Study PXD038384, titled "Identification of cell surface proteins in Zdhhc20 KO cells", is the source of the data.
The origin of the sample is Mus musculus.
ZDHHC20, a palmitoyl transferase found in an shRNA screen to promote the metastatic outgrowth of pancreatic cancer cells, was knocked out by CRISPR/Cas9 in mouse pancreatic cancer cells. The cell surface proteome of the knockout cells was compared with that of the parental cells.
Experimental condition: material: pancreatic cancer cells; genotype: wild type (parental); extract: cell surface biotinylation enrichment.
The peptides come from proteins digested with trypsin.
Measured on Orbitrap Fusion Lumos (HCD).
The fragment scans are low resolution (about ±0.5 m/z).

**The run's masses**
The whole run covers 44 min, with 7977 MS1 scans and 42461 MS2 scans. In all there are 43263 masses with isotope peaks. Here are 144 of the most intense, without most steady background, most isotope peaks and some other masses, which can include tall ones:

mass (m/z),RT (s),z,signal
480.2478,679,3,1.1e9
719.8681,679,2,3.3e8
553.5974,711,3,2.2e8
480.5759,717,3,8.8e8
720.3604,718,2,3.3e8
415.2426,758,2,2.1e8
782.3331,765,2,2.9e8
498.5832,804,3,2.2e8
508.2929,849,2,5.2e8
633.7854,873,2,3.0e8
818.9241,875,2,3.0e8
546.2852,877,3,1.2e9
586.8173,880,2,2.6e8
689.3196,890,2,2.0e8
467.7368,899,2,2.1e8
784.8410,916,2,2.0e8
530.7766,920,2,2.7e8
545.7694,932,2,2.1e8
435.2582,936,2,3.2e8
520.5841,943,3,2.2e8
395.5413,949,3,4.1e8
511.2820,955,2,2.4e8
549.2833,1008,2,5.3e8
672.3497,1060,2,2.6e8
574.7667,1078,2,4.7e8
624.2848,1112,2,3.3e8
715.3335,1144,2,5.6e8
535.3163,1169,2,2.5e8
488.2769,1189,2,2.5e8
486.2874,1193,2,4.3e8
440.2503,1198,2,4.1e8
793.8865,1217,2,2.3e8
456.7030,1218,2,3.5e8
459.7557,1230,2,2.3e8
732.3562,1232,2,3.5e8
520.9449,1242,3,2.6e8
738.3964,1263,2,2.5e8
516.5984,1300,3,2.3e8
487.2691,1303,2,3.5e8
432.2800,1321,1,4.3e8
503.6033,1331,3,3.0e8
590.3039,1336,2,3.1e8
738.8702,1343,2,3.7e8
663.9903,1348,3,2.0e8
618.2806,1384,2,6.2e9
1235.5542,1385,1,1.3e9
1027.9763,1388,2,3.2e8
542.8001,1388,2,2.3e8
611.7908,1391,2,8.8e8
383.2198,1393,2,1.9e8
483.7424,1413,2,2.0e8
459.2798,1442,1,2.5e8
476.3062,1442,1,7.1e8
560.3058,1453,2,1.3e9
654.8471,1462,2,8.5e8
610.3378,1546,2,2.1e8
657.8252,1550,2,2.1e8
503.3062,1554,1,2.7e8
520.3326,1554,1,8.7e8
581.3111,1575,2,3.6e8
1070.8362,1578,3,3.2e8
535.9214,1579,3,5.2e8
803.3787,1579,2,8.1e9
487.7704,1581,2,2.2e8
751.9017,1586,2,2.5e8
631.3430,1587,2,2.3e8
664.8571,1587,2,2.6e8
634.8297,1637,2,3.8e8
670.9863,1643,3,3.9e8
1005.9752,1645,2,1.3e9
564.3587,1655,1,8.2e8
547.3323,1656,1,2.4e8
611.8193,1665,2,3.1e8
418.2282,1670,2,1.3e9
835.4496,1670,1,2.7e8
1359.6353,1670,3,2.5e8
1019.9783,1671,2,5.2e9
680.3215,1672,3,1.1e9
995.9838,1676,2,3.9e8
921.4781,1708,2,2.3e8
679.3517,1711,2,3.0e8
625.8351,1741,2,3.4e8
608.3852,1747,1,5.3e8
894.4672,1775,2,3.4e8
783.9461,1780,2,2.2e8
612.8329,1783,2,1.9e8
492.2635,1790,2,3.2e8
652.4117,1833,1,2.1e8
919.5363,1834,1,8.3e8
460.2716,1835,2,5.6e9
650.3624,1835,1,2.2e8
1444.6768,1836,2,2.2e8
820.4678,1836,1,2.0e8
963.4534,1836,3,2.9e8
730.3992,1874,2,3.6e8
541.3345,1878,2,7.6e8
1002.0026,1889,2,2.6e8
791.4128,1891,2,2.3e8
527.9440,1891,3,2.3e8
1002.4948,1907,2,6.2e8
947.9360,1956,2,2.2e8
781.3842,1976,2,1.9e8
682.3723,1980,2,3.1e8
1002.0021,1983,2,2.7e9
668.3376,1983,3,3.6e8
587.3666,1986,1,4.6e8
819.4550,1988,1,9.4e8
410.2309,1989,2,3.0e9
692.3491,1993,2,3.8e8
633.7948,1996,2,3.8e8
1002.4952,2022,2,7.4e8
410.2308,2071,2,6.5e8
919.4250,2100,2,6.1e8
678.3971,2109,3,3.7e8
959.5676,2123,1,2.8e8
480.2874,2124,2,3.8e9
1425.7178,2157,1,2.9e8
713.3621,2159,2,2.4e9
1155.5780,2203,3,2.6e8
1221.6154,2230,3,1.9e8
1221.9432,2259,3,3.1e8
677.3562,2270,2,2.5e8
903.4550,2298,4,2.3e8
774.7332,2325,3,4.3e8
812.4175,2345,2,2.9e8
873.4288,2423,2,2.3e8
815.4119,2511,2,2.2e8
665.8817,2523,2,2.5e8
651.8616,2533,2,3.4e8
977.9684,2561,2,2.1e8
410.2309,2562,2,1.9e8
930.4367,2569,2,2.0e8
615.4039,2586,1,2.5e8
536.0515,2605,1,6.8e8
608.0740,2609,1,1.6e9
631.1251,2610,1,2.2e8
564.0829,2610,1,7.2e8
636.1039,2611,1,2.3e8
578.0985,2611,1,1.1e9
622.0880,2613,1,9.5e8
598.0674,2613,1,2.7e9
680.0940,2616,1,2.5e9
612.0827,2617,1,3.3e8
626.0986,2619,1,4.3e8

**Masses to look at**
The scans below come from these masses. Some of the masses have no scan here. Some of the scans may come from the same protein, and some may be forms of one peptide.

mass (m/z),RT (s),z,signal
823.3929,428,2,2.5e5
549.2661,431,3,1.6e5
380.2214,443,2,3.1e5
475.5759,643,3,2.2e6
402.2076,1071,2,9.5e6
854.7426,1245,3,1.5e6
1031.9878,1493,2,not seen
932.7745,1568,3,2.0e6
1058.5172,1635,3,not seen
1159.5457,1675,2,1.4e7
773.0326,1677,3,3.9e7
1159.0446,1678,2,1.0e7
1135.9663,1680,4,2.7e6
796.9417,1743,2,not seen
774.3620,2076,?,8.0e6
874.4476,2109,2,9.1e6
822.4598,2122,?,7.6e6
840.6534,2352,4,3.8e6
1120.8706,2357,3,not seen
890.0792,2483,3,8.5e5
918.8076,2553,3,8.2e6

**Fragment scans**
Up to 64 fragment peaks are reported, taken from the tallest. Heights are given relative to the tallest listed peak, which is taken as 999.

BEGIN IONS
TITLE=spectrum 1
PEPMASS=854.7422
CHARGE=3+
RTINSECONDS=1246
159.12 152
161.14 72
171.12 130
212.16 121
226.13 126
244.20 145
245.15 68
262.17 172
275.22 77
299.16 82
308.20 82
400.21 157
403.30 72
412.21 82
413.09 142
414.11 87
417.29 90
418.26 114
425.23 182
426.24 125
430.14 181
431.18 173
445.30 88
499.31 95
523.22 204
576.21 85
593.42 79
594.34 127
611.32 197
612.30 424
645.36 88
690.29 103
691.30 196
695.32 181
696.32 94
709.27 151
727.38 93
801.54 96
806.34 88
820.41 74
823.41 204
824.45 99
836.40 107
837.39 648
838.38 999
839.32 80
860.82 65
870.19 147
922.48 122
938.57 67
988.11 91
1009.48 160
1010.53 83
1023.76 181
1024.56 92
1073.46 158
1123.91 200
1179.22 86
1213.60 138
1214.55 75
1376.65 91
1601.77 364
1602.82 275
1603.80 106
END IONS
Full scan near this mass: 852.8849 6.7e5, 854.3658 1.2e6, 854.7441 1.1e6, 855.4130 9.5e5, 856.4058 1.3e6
Match: STQTVAVHHPQYGFSVQGDYQGR
Confidence in the match: 99%
Also possible: none in contention
From: Nectin-3 (Nectin3, Q9JLB9)
Fragment annotation: 159.12 -> b3^2+, 161.14 -> a2, 171.12 -> b2-18, 262.17 -> y4^2+, 299.16 -> b3-18, 400.21 -> b4-18, 403.30 -> y7-18^2+, 412.21 -> y7^2+, 418.26 -> b4, 499.31 -> b5-18, 523.22 -> y4, 695.32 -> y6, 696.32 -> y6 13C, 801.54 -> y14^2+, 806.34 -> y7-17 or b8-18, 823.41 -> y7, 860.82 -> y15-18^2+, 870.19 -> y15^2+, 922.48 -> y8, 938.57 -> y16^2+, 988.11 -> y17^2+, 1009.48 -> y9, 1010.53 -> y9 13C, 1023.76 -> y18^2+, 1073.46 -> y19^2+, 1123.91 -> y20^2+, 1213.60 -> y11, 1214.55 -> y11 13C, 1376.65 -> y12, 1601.77 -> y14, 1602.82 -> y14 13C

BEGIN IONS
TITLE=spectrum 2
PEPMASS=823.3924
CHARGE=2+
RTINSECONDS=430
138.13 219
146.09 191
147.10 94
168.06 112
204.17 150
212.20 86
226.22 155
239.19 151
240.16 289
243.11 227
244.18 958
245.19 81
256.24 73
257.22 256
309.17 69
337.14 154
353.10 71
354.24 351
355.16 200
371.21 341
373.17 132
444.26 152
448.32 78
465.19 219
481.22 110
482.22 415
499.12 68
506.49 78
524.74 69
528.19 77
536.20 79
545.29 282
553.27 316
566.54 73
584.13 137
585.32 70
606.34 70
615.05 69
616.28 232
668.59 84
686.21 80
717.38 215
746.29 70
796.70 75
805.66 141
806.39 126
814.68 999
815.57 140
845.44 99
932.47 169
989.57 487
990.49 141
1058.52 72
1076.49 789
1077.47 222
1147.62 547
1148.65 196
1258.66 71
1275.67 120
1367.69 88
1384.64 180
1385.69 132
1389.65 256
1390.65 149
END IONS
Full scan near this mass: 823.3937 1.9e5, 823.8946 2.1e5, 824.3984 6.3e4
Match: QQNQASGSQTATAEPK
Confidence in the match: 99%
Also possible: none in contention
From: a variant or close relative of ATP-binding cassette sub-family C member 3 (Abcc3, B2RX12)
Fragment annotation: 147.10 -> y1, 226.22 -> y2-18, 239.19 -> b2-18, 240.16 -> b2-17, 244.18 -> y2, 257.22 -> b2, 353.10 -> b3-18, 354.24 -> b3-17, 371.21 -> b3, 373.17 -> y3, 444.26 -> y4, 481.22 -> b4-18, 482.22 -> b4-17, 499.12 -> b4, 528.19 -> y5-17, 545.29 -> y5, 553.27 -> b5-17, 616.28 -> y6, 717.38 -> y7, 814.68 -> p-18^2+, 845.44 -> y8, 932.47 -> y9, 989.57 -> y10, 990.49 -> y10 13C, 1058.52 -> y11-18, 1076.49 -> y11, 1077.47 -> y11 13C, 1147.62 -> y12, 1148.65 -> y12 13C, 1258.66 -> y13-17, 1275.67 -> y13, 1384.64 -> b14-18, 1385.69 -> b14-18 13C, 1389.65 -> y14, 1390.65 -> y14 13C

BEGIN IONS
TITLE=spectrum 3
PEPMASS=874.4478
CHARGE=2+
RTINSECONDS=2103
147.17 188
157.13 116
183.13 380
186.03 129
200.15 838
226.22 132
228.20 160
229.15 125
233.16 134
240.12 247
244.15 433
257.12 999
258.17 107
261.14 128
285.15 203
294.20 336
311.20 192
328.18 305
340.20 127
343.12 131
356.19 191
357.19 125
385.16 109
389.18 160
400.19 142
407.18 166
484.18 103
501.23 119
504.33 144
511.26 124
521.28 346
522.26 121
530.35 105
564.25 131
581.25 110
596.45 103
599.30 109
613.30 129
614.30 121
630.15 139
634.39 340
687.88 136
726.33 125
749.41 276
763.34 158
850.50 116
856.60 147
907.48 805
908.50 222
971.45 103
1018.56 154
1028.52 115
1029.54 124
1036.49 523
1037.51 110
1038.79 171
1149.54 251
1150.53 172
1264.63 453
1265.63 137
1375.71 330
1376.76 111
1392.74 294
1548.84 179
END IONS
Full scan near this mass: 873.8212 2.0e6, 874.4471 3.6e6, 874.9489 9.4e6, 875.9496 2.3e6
Match: AQGVQDLEGTDLNLFK
Confidence in the match: 99%
Also possible: none in contention
From: Proheparin-binding EGF-like growth factor (Hbegf, Q06186)
Fragment annotation: 147.17 -> y1, 183.13 -> b2-17, 200.15 -> b2, 240.12 -> b3-17, 257.12 -> b3, 294.20 -> y2, 328.18 -> a4, 356.19 -> b4, 389.18 -> y3-18, 407.18 -> y3, 484.18 -> b5, 504.33 -> y4-17, 521.28 -> y4, 522.26 -> y4 13C, 581.25 -> b6-18, 599.30 -> b6, 634.39 -> y5, 749.41 -> y6, 850.50 -> y7, 907.48 -> y8, 908.50 -> y8 13C, 971.45 -> a10, 1018.56 -> y9-18, 1036.49 -> y9, 1037.51 -> y9 13C, 1149.54 -> y10, 1150.53 -> y10 13C, 1264.63 -> y11, 1265.63 -> y11 13C, 1375.71 -> y12-17, 1376.76 -> y12-17 13C, 1392.74 -> y12, 1548.84 -> y14

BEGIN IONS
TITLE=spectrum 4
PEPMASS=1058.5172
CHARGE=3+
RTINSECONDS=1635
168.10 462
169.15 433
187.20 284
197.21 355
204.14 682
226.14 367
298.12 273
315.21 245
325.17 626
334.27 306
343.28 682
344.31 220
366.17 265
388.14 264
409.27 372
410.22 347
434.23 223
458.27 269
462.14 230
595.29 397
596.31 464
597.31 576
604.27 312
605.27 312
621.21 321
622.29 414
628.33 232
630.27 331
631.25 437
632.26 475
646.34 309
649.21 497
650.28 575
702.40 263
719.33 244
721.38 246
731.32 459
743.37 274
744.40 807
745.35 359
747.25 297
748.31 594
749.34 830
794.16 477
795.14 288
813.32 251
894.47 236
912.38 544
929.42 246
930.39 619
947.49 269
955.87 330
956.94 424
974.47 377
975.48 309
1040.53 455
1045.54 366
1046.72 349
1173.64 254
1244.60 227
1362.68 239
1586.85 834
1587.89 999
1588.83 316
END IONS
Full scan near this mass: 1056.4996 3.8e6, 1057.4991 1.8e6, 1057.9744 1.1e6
Match: SDSSEVSATTPSLPVQPQ(+0.98)STQASLQTSDPVK
Confidence in the match: 30%
Also possible: SDSSEVSATTPSLPVQPQSTQ(+0.98)ASLQTSDPVK (prob. 25%); SDSSEVSATTPSLPVQ(+0.98)PQSTQASLQTSDPVK (prob. 15%); SDSSEVSATTPSLPVQPQSTQASLQTSDPVK selected as M+1 (prob. 15%)
Either deamidation, or the instrument picked a heavier isotope.
From: Nuclear pore complex protein Nup214 (Nup214, Q80U93), if the peptide is right
Fragment annotation, assuming the first: 343.28 -> y3, 388.14 -> y7^2+, 458.27 -> y4, 605.27 -> b6, 628.33 -> y6-18, 646.34 -> y6, 794.16 -> b16^2+, 947.49 -> b10-18 or y18-18^2+, 956.94 -> y18^2+, 974.47 -> y9, 1045.54 -> y10, 1173.64 -> y11, 1244.60 -> b13-18, 1586.85 -> b16, 1587.89 -> y15, 1588.83 -> y15 13C

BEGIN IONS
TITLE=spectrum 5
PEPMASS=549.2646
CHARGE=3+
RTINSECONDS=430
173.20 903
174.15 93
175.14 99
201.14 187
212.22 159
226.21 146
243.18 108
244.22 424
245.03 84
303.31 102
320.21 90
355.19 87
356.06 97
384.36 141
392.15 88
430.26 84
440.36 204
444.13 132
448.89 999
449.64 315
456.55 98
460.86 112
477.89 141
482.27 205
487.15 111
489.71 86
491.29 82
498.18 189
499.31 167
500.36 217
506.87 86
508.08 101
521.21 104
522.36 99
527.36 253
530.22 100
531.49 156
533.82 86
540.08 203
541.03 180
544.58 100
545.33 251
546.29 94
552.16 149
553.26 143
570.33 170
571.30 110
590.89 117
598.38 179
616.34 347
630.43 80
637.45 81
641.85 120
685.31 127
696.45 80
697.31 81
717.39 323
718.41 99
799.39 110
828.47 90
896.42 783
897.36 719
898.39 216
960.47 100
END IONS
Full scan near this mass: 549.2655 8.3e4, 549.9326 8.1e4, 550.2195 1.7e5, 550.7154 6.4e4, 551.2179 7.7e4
Same neutral mass as scan 2, in a different charge state and at about the same time. The peaks in common include that scan's y2, y5, y6 and y7.
Match: QQNQASGSQTATAEPK
Confidence in the match: 90%
Also possible: none in contention
From: a variant or close relative of ATP-binding cassette sub-family C member 3 (Abcc3, B2RX12)
Fragment annotation: 226.21 -> y2-18, 244.22 -> y2, 355.19 -> y3-18, 482.27 -> b4-17, 527.36 -> y5-18, 545.33 -> y5, 546.29 -> y5 13C, 570.33 -> b5, 598.38 -> y6-18, 616.34 -> y6, 637.45 -> b13^2+, 697.31 -> b7-17, 717.39 -> y7, 718.41 -> y7 13C

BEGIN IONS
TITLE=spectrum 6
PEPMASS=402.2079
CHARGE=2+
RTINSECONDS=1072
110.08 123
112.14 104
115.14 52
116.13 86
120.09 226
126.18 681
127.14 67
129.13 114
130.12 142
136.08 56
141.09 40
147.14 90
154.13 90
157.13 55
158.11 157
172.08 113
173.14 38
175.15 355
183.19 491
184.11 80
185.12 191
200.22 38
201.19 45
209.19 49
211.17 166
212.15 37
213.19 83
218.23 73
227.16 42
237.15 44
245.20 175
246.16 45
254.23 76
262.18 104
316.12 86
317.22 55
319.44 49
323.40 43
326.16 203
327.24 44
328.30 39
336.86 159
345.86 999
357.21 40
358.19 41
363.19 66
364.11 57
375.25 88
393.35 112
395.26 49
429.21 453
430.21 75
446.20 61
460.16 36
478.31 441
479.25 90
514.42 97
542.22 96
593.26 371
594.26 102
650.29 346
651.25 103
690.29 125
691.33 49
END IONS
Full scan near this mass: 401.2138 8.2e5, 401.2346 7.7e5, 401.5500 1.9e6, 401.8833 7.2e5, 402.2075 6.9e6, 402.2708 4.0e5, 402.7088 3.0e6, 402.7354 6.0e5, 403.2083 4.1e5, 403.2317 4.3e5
Match: LPDCSLR
Confidence in the match: 98%
Also possible: none in contention
From: Terminal uridylyltransferase 7 (Tut7, Q5BLK4)
Fragment annotation: 157.13 -> y1-18, 158.11 -> y1-17, 175.15 -> y1, 183.19 -> a2, 211.17 -> b2, 326.16 -> b3, 345.86 -> y6^2+, 357.21 -> y3-18, 358.19 -> y3-17, 375.25 -> y3, 393.35 -> p-18^2+, 429.21 -> b4, 430.21 -> b4 13C, 460.16 -> y4-18, 478.31 -> y4, 479.25 -> y4 13C, 593.26 -> y5, 594.26 -> y5 13C, 690.29 -> y6, 691.33 -> y6 13C

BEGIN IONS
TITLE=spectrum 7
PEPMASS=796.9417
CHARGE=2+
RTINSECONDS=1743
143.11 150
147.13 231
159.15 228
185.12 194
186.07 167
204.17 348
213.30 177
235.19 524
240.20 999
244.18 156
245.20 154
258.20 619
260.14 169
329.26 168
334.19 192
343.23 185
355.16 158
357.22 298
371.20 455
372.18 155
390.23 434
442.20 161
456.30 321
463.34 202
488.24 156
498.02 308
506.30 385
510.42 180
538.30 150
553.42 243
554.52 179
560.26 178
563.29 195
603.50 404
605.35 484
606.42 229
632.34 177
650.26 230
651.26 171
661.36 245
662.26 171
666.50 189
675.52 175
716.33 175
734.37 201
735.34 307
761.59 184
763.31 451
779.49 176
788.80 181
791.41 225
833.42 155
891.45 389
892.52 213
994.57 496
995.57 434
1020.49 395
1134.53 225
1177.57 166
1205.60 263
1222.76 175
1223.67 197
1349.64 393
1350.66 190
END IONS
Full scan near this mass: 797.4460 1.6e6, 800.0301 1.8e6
Match: GSIIVEPHVTAVWGK
Confidence in the match: 99%
Also possible: none in contention
From: Nectin-3 (Nectin3, Q9JLB9)
Fragment annotation: 147.13 -> y1, 159.15 -> imm. W, 204.17 -> y2, 240.20 -> b3-18, 258.20 -> b3, 343.23 -> a4, 371.20 -> b4, 390.23 -> y3, 498.02 -> y9^2+, 560.26 -> y5, 661.36 -> y6, 833.42 -> b8, 994.57 -> y9, 1205.60 -> y11-17, 1222.76 -> y11

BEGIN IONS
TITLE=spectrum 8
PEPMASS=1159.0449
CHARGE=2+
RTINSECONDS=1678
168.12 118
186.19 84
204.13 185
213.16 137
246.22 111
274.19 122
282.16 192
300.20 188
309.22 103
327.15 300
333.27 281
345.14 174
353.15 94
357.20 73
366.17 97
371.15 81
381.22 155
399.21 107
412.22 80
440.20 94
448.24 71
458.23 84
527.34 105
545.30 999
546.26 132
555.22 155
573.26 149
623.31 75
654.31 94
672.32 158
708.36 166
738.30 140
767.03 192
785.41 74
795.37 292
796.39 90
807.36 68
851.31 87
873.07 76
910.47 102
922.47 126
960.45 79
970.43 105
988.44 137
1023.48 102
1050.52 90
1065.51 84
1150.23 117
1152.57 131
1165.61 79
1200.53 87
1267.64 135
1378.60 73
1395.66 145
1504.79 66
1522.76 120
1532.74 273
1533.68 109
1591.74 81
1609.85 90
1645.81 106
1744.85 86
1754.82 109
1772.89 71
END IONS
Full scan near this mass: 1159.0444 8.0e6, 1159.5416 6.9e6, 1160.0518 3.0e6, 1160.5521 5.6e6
Match: ESQIDVLHQDELDSYPDSVK
Confidence in the match: 99%
Also possible: none in contention
From: Nectin-3 (Nectin3, Q9JLB9)
Fragment annotation: 246.22 -> y2, 327.15 -> b3-18, 333.27 -> y3, 345.14 -> b3, 440.20 -> b4-18, 448.24 -> y4, 458.23 -> b4, 527.34 -> y5-18, 545.30 -> y5, 546.26 -> y5 13C, 555.22 -> b5-18, 573.26 -> b5, 654.31 -> b6-18, 672.32 -> b6, 708.36 -> y6, 767.03 -> y13^2+, 785.41 -> b7, 795.37 -> y7, 796.39 -> y7 13C, 873.07 -> y15^2+, 910.47 -> y8, 922.47 -> b8, 1023.48 -> y9, 1050.52 -> b9, 1150.23 -> p-18^2+, 1152.57 -> y10, 1165.61 -> b10, 1267.64 -> y11, 1378.60 -> y12-17, 1395.66 -> y12, 1504.79 -> b13-18, 1522.76 -> b13, 1532.74 -> y13, 1533.68 -> y13 13C, 1591.74 -> b14-18, 1609.85 -> b14, 1645.81 -> y14, 1744.85 -> y15, 1754.82 -> b15-18, 1772.89 -> b15

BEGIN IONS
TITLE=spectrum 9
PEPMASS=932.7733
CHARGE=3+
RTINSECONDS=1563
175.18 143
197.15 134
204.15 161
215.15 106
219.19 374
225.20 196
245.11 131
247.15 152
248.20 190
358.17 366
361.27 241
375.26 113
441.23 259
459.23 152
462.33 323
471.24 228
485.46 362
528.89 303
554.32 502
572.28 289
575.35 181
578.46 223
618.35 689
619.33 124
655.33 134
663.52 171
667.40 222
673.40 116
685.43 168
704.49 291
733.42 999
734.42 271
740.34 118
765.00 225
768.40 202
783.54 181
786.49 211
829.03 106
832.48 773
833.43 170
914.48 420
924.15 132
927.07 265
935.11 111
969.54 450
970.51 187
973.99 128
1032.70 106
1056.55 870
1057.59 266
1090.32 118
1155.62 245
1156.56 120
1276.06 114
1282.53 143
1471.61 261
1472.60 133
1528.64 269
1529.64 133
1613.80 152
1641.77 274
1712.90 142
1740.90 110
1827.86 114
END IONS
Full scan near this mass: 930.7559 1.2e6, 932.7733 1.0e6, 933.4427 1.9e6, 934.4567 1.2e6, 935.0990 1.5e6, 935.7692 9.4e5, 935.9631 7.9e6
Match: FVSDERYNESEDGLVSHVDGSVISR
Confidence in the match: 99%
Also possible: none in contention
From: Nectin-3 (Nectin3, Q9JLB9)
Fragment annotation: 175.18 -> y1, 219.19 -> a2, 225.20 -> b4^2+, 245.11 -> y2-17, 247.15 -> b2, 375.26 -> y3, 485.46 -> y9^2+, 528.89 -> y10^2+, 578.46 -> y11^2+ or b5, 618.35 -> y6, 619.33 -> y6 13C, 663.52 -> y13^2+, 733.42 -> y7, 765.00 -> b13^2+, 783.54 -> y21^3+, 829.03 -> y16^2+, 832.48 -> y8, 833.43 -> y8 13C, 914.48 -> b16^2+, 927.07 -> p-18^3+, 969.54 -> y9, 970.51 -> y9 13C, 973.99 -> b17-18^2+, 1032.70 -> b18^2+, 1056.55 -> y10, 1057.59 -> y10 13C, 1090.32 -> b19^2+, 1155.62 -> y11, 1156.56 -> y11 13C, 1276.06 -> y23^2+, 1471.61 -> b12, 1472.60 -> b12 13C, 1528.64 -> b13, 1529.64 -> b13 13C, 1641.77 -> b14, 1740.90 -> b15, 1827.86 -> b16

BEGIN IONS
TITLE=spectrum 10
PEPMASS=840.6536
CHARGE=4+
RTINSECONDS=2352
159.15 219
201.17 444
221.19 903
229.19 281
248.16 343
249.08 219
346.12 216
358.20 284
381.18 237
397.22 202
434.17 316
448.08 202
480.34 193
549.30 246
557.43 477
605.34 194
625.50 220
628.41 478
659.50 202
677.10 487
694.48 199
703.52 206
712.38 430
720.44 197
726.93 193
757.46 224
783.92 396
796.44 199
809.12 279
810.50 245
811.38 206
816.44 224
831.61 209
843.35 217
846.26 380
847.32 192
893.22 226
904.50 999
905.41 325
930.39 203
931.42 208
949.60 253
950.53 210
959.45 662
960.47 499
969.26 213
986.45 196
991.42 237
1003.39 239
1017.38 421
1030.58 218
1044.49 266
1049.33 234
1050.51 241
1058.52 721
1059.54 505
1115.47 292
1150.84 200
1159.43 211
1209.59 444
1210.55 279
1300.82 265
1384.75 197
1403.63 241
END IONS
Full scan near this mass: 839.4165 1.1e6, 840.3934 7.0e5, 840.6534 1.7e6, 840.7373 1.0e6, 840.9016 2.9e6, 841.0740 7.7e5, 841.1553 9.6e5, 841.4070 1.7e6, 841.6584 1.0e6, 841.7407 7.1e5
Match: TFPNHYSIVTGLYEESHGIVANSMYDSVTK
Confidence in the match: 99%
Also possible: none in contention
From: Bis(5'-adenosyl)-triphosphatase enpp4 (Enpp4, Q8BTJ4)
Fragment annotation: 221.19 -> a2, 248.16 -> y2, 346.12 -> b3, 434.17 -> y4, 549.30 -> y5, 659.50 -> b17^3+, 712.38 -> y6, 843.35 -> y7, 930.39 -> y8, 1017.38 -> b18^2+, 1044.49 -> y9, 1115.47 -> y10, 1300.82 -> y24^2+, 1384.75 -> y13

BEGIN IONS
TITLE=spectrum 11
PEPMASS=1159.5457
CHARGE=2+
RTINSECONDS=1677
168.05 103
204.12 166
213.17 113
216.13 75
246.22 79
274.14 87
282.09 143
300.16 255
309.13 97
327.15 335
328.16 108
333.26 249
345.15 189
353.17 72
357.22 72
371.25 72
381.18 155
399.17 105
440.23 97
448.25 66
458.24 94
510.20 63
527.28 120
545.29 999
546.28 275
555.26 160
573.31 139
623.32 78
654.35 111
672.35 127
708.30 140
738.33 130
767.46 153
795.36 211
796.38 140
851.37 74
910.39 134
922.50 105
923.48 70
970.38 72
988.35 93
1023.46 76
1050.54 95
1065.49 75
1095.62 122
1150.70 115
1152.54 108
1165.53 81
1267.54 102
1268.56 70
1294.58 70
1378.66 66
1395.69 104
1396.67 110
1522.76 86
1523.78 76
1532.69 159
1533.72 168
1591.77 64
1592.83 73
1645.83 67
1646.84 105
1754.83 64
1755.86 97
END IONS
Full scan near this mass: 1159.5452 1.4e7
Match: ESQIDVLHQDELDSYPDSVK selected as M+1
Confidence in the match: 99%
Also possible: none in contention
From: Nectin-3 (Nectin3, Q9JLB9)
Fragment annotation: 246.22 -> y2, 327.15 -> b3-18, 333.26 -> y3, 345.15 -> b3, 440.23 -> b4-18, 448.25 -> y4, 458.24 -> b4, 527.28 -> y5-18, 545.29 -> y5, 546.28 -> y5 13C, 555.26 -> b5-18, 573.31 -> b5, 654.35 -> b6-18, 672.35 -> b6, 708.30 -> y6, 767.46 -> b7-18, 795.36 -> y7, 796.38 -> y7 13C, 910.39 -> y8, 922.50 -> b8, 923.48 -> b8 13C, 1023.46 -> y9, 1050.54 -> b9, 1152.54 -> y10, 1165.53 -> b10, 1267.54 -> y11, 1268.56 -> y11 13C, 1294.58 -> b11, 1378.66 -> y12-17, 1395.69 -> y12, 1396.67 -> y12 13C, 1522.76 -> b13, 1523.78 -> b13 13C, 1532.69 -> y13, 1533.72 -> y13 13C, 1591.77 -> b14-18, 1592.83 -> b14-17, 1645.83 -> y14, 1754.83 -> b15-18, 1755.86 -> b15-17

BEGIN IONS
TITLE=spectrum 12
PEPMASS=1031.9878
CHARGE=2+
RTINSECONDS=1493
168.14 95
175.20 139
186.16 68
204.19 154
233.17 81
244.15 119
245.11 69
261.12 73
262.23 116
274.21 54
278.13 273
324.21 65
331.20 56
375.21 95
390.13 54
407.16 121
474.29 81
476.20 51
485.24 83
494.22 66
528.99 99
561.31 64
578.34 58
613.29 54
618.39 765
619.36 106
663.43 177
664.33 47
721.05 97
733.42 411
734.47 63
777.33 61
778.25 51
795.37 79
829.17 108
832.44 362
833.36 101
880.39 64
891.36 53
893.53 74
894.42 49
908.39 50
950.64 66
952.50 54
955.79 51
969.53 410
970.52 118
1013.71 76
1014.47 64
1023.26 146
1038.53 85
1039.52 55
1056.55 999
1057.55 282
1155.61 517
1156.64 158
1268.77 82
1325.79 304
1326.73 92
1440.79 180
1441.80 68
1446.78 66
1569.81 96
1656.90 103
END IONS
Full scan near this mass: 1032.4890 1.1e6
Against scan 9, this peptide measures about 733.34 Da lighter. Shared peaks include scan 9's y8, y9, y9^2+, y10, y10^2+, y11, y13^2+ and y16^2+. Shifted by that mass: scan 9's b13 to 795.37 (b7 here), b14 to 908.39 (b8 here).
Match: YNESEDGLVSHVDGSVISR
Confidence in the match: 99%
Also possible: none in contention
From: Nectin-3 (Nectin3, Q9JLB9)
Fragment annotation: 175.20 -> y1, 244.15 -> y2-18, 261.12 -> b2-17, 262.23 -> y2, 278.13 -> b2, 375.21 -> y3, 390.13 -> b3-17, 407.16 -> b3, 474.29 -> y4, 476.20 -> b4-18, 485.24 -> y9^2+, 494.22 -> b4, 528.99 -> y10^2+, 561.31 -> y5, 578.34 -> y11^2+, 618.39 -> y6, 619.36 -> y6 13C, 663.43 -> y13^2+, 721.05 -> y14^2+, 733.42 -> y7, 734.47 -> y7 13C, 777.33 -> b7-18, 795.37 -> b7, 829.17 -> y16^2+, 832.44 -> y8, 833.36 -> y8 13C, 880.39 -> a8, 891.36 -> b8-17, 893.53 -> y17^2+, 908.39 -> b8, 950.64 -> y18^2+, 952.50 -> y9-17, 969.53 -> y9, 970.52 -> y9 13C, 1023.26 -> p-18^2+, 1038.53 -> y10-18, 1056.55 -> y10, 1057.55 -> y10 13C, 1155.61 -> y11, 1156.64 -> y11 13C, 1268.77 -> y12, 1325.79 -> y13, 1326.73 -> y13 13C, 1440.79 -> y14, 1441.80 -> y14 13C, 1569.81 -> y15, 1656.90 -> y16

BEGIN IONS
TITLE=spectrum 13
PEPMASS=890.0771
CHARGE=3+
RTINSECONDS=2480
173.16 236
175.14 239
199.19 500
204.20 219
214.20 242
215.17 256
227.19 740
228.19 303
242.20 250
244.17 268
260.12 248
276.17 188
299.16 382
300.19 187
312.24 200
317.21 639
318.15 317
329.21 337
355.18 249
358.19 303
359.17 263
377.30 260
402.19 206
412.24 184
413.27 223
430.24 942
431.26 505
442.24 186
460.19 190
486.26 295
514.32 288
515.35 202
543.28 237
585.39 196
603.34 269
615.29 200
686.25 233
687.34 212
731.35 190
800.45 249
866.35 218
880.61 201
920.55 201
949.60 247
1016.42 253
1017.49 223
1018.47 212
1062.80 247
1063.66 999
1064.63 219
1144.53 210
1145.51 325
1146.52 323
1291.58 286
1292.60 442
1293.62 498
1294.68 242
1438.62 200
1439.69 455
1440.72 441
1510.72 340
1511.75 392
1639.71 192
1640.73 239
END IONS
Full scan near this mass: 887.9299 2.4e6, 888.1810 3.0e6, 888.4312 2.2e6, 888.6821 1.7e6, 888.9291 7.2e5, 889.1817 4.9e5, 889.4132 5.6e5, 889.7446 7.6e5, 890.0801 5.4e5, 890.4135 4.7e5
Match: TSQLIPEMQEAFFQCQVCAHTTR
Confidence in the match: 90%
Also possible: none in contention
From: DNA replication licensing factor MCM4 (Mcm4, P49717)
Fragment annotation: 175.14 -> y1, 276.17 -> y2, 299.16 -> b3-18, 317.21 -> b3, 377.30 -> y3, 412.24 -> b4-18, 413.27 -> b4-17, 430.24 -> b4, 514.32 -> y4, 543.28 -> b5, 585.39 -> y5, 615.29 -> b11^2+, 1018.47 -> y9, 1063.66 -> y18^2+, 1293.62 -> y11, 1294.68 -> y11 13C, 1511.75 -> y13, 1640.73 -> y14

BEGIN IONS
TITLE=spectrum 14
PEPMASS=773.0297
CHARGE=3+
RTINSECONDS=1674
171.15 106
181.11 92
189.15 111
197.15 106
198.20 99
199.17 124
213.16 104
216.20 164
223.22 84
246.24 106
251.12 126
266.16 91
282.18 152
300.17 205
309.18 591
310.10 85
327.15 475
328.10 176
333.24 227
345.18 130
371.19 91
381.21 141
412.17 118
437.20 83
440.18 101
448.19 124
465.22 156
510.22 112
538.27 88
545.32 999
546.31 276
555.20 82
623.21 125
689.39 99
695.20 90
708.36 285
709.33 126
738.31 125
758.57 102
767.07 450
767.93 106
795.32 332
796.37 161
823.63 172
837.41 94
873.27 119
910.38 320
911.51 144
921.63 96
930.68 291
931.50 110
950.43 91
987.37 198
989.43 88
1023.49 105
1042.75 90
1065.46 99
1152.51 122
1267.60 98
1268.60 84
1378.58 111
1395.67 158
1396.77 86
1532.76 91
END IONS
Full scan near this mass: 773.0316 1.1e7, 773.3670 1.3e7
The same neutral mass as scan 8, at another charge and at about the same time. Recurring here: scan 8's y7, y8, y9, y10, y11, y12, y13 and y15^2+.
Match: ESQIDVLHQDELDSYPDSVK
Confidence in the match: 99%
Also possible: none in contention
From: Nectin-3 (Nectin3, Q9JLB9)
Fragment annotation: 189.15 -> a2, 199.17 -> b2-18, 246.24 -> y2, 327.15 -> b3-18, 333.24 -> y3, 345.18 -> b3, 440.18 -> b4-18, 448.19 -> y4, 545.32 -> y5, 546.31 -> y5 13C, 555.20 -> b5-18, 689.39 -> y12-18^2+, 708.36 -> y6, 709.33 -> y6 13C, 795.32 -> y7, 796.37 -> y7 13C, 823.63 -> y14^2+, 873.27 -> y15^2+, 910.38 -> y8, 911.51 -> y8 13C, 921.63 -> y16-18^2+, 930.68 -> y16^2+, 987.37 -> y17^2+, 1023.49 -> y9, 1152.51 -> y10, 1267.60 -> y11, 1268.60 -> y11 13C, 1378.58 -> y12-17, 1395.67 -> y12, 1396.77 -> y12 13C, 1532.76 -> y13

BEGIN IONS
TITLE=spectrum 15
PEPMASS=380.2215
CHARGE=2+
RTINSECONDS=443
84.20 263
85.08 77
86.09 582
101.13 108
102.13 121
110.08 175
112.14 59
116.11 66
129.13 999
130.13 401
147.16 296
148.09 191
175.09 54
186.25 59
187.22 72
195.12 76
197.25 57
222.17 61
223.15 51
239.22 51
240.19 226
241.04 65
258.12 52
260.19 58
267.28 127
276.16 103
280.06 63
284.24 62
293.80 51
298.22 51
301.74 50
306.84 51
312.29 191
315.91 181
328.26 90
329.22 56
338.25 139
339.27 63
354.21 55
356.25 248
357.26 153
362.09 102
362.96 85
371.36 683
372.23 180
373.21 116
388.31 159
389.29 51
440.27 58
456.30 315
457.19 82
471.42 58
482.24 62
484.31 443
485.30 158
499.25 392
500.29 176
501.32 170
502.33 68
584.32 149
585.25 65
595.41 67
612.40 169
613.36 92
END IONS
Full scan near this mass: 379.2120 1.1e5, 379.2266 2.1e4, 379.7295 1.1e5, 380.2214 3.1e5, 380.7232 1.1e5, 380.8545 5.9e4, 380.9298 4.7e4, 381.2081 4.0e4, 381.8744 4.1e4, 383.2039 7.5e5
Match: EQGGKLK
Confidence in the match: 95%
Also possible: none in contention
From: SH3-binding domain glutamic acid-rich protein (Sh3bgr, A0A3B2WB97)
Fragment annotation: 86.09 -> imm. L/I, 102.13 -> a1, 129.13 -> y1-18, 147.16 -> y1, 240.19 -> b2-18, 258.12 -> b2, 260.19 -> y2, 298.22 -> b3-17, 315.91 -> y6^2+, 354.21 -> b4-18, 371.36 -> p-18^2+, 388.31 -> y3, 389.29 -> y3 13C, 482.24 -> b5-18, 595.41 -> b6-18

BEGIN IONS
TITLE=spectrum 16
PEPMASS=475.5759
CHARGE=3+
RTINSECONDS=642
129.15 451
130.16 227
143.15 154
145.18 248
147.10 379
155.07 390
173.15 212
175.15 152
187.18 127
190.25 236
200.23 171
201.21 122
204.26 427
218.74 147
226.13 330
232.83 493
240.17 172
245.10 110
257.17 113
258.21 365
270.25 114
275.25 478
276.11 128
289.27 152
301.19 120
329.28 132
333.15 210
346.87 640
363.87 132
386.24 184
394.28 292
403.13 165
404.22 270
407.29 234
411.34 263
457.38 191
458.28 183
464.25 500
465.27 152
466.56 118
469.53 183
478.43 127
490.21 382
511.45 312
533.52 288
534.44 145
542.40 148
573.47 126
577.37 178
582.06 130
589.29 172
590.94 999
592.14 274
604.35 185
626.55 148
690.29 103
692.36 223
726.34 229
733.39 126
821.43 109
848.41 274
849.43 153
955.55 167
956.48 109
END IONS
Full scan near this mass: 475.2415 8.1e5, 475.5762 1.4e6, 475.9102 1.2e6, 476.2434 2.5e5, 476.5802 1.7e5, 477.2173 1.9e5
Match: RLHGLDEEAEQK
Confidence in the match: 99%
Also possible: none in contention
From: DNA replication licensing factor MCM4 (Mcm4, P49717)
Fragment annotation: 129.15 -> a1 or y1-18, 147.10 -> y1, 204.26 -> b3^2+, 232.83 -> b4^2+, 257.17 -> y2-18, 270.25 -> b2, 275.25 -> y2, 289.27 -> b5^2+, 346.87 -> b6^2+, 386.24 -> y3-18 or y10^3+, 404.22 -> y3, 407.29 -> b3, 411.34 -> b7^2+, 464.25 -> b4, 465.27 -> b4 13C, 511.45 -> b9^2+, 577.37 -> b5, 604.35 -> y5, 692.36 -> b6, 733.39 -> y6, 821.43 -> b7, 848.41 -> y7, 849.43 -> y7 13C

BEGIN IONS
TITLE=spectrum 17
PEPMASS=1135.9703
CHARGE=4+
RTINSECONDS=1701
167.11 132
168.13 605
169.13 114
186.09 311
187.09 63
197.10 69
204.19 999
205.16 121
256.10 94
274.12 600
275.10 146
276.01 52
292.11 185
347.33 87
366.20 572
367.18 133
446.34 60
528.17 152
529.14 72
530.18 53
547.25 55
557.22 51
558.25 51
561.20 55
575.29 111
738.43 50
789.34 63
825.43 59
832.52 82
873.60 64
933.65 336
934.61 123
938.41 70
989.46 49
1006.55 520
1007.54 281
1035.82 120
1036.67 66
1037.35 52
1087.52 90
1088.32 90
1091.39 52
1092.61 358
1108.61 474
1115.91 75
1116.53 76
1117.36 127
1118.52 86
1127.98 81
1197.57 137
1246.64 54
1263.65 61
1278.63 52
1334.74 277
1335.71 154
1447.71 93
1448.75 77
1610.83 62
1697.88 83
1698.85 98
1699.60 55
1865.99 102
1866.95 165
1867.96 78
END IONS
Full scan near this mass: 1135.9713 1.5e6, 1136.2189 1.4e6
Match: no reliable match

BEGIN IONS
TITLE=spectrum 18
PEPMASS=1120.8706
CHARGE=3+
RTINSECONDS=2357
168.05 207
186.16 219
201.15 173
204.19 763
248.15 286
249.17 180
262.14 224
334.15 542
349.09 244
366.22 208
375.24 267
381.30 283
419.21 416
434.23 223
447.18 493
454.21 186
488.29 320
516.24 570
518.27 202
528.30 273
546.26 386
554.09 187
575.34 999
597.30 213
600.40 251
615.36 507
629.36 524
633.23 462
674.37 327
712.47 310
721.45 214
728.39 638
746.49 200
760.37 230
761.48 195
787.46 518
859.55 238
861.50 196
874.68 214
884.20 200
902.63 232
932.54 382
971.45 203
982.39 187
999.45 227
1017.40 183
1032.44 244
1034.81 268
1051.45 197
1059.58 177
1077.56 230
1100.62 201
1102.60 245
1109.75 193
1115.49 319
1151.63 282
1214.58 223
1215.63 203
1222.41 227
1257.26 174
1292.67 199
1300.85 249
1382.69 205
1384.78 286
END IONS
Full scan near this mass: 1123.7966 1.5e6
Match: TFPNHYSIVTGLYEESHGIVANSMYDSVTK selected as M+1
Confidence in the match: 99%
Also possible: none in contention
From: Bis(5'-adenosyl)-triphosphatase enpp4 (Enpp4, Q8BTJ4)
Fragment annotation: 248.15 -> y2, 434.23 -> y4, 597.30 -> b5, 712.47 -> y6, 760.37 -> b6, 1017.40 -> b18^2+, 1059.58 -> b9, 1100.62 -> y20^2+, 1115.49 -> y10, 1214.58 -> y11, 1257.26 -> y23^2+, 1300.85 -> y24^2+, 1384.78 -> y13

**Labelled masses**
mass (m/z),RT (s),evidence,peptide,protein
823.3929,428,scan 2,QQNQASGSQTATAEPK,a variant or close relative of Abcc3
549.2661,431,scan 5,QQNQASGSQTATAEPK,a variant or close relative of Abcc3
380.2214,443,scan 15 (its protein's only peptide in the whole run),EQGGKLK,Sh3bgr (rests on one peptide)
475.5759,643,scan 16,RLHGLDEEAEQK,Mcm4
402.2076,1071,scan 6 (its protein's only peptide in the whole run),LPDCSLR,Tut7 (rests on one peptide)
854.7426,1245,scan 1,STQTVAVHHPQYGFSVQGDYQGR,Nectin3
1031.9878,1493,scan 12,YNESEDGLVSHVDGSVISR,Nectin3
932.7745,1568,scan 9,FVSDERYNESEDGLVSHVDGSVISR,Nectin3
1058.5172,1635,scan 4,SDSSEVSATTPSLPVQPQ(+0.98)STQASLQTSDPVK (only a guess),"Nup214, if the peptide is right"
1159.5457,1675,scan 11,ESQIDVLHQDELDSYPDSVK selected as M+1,Nectin3
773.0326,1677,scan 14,ESQIDVLHQDELDSYPDSVK,Nectin3
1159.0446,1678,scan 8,ESQIDVLHQDELDSYPDSVK,Nectin3
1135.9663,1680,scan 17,no label,-
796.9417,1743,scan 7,GSIIVEPHVTAVWGK,Nectin3
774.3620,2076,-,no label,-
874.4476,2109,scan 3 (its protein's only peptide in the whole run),AQGVQDLEGTDLNLFK,Hbegf (rests on one peptide)
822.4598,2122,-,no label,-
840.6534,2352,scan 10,TFPNHYSIVTGLYEESHGIVANSMYDSVTK,Enpp4
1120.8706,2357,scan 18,TFPNHYSIVTGLYEESHGIVANSMYDSVTK selected as M+1,Enpp4
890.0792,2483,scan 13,TSQLIPEMQEAFFQCQVCAHTTR,Mcm4
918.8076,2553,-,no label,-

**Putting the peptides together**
- Scans 1, 7, 8, 9, 11, 12 and 14: 5 peptides of Nectin-3 (Nectin3, Q9JLB9). These scans cover residues 58-72, 98-120, 452-471 and 520-544 of its 549 residues.
- Scans 13 and 16: 2 peptides of DNA replication licensing factor MCM4 (Mcm4, P49717). These scans cover residues 291-313 and 427-438 of its 862 residues.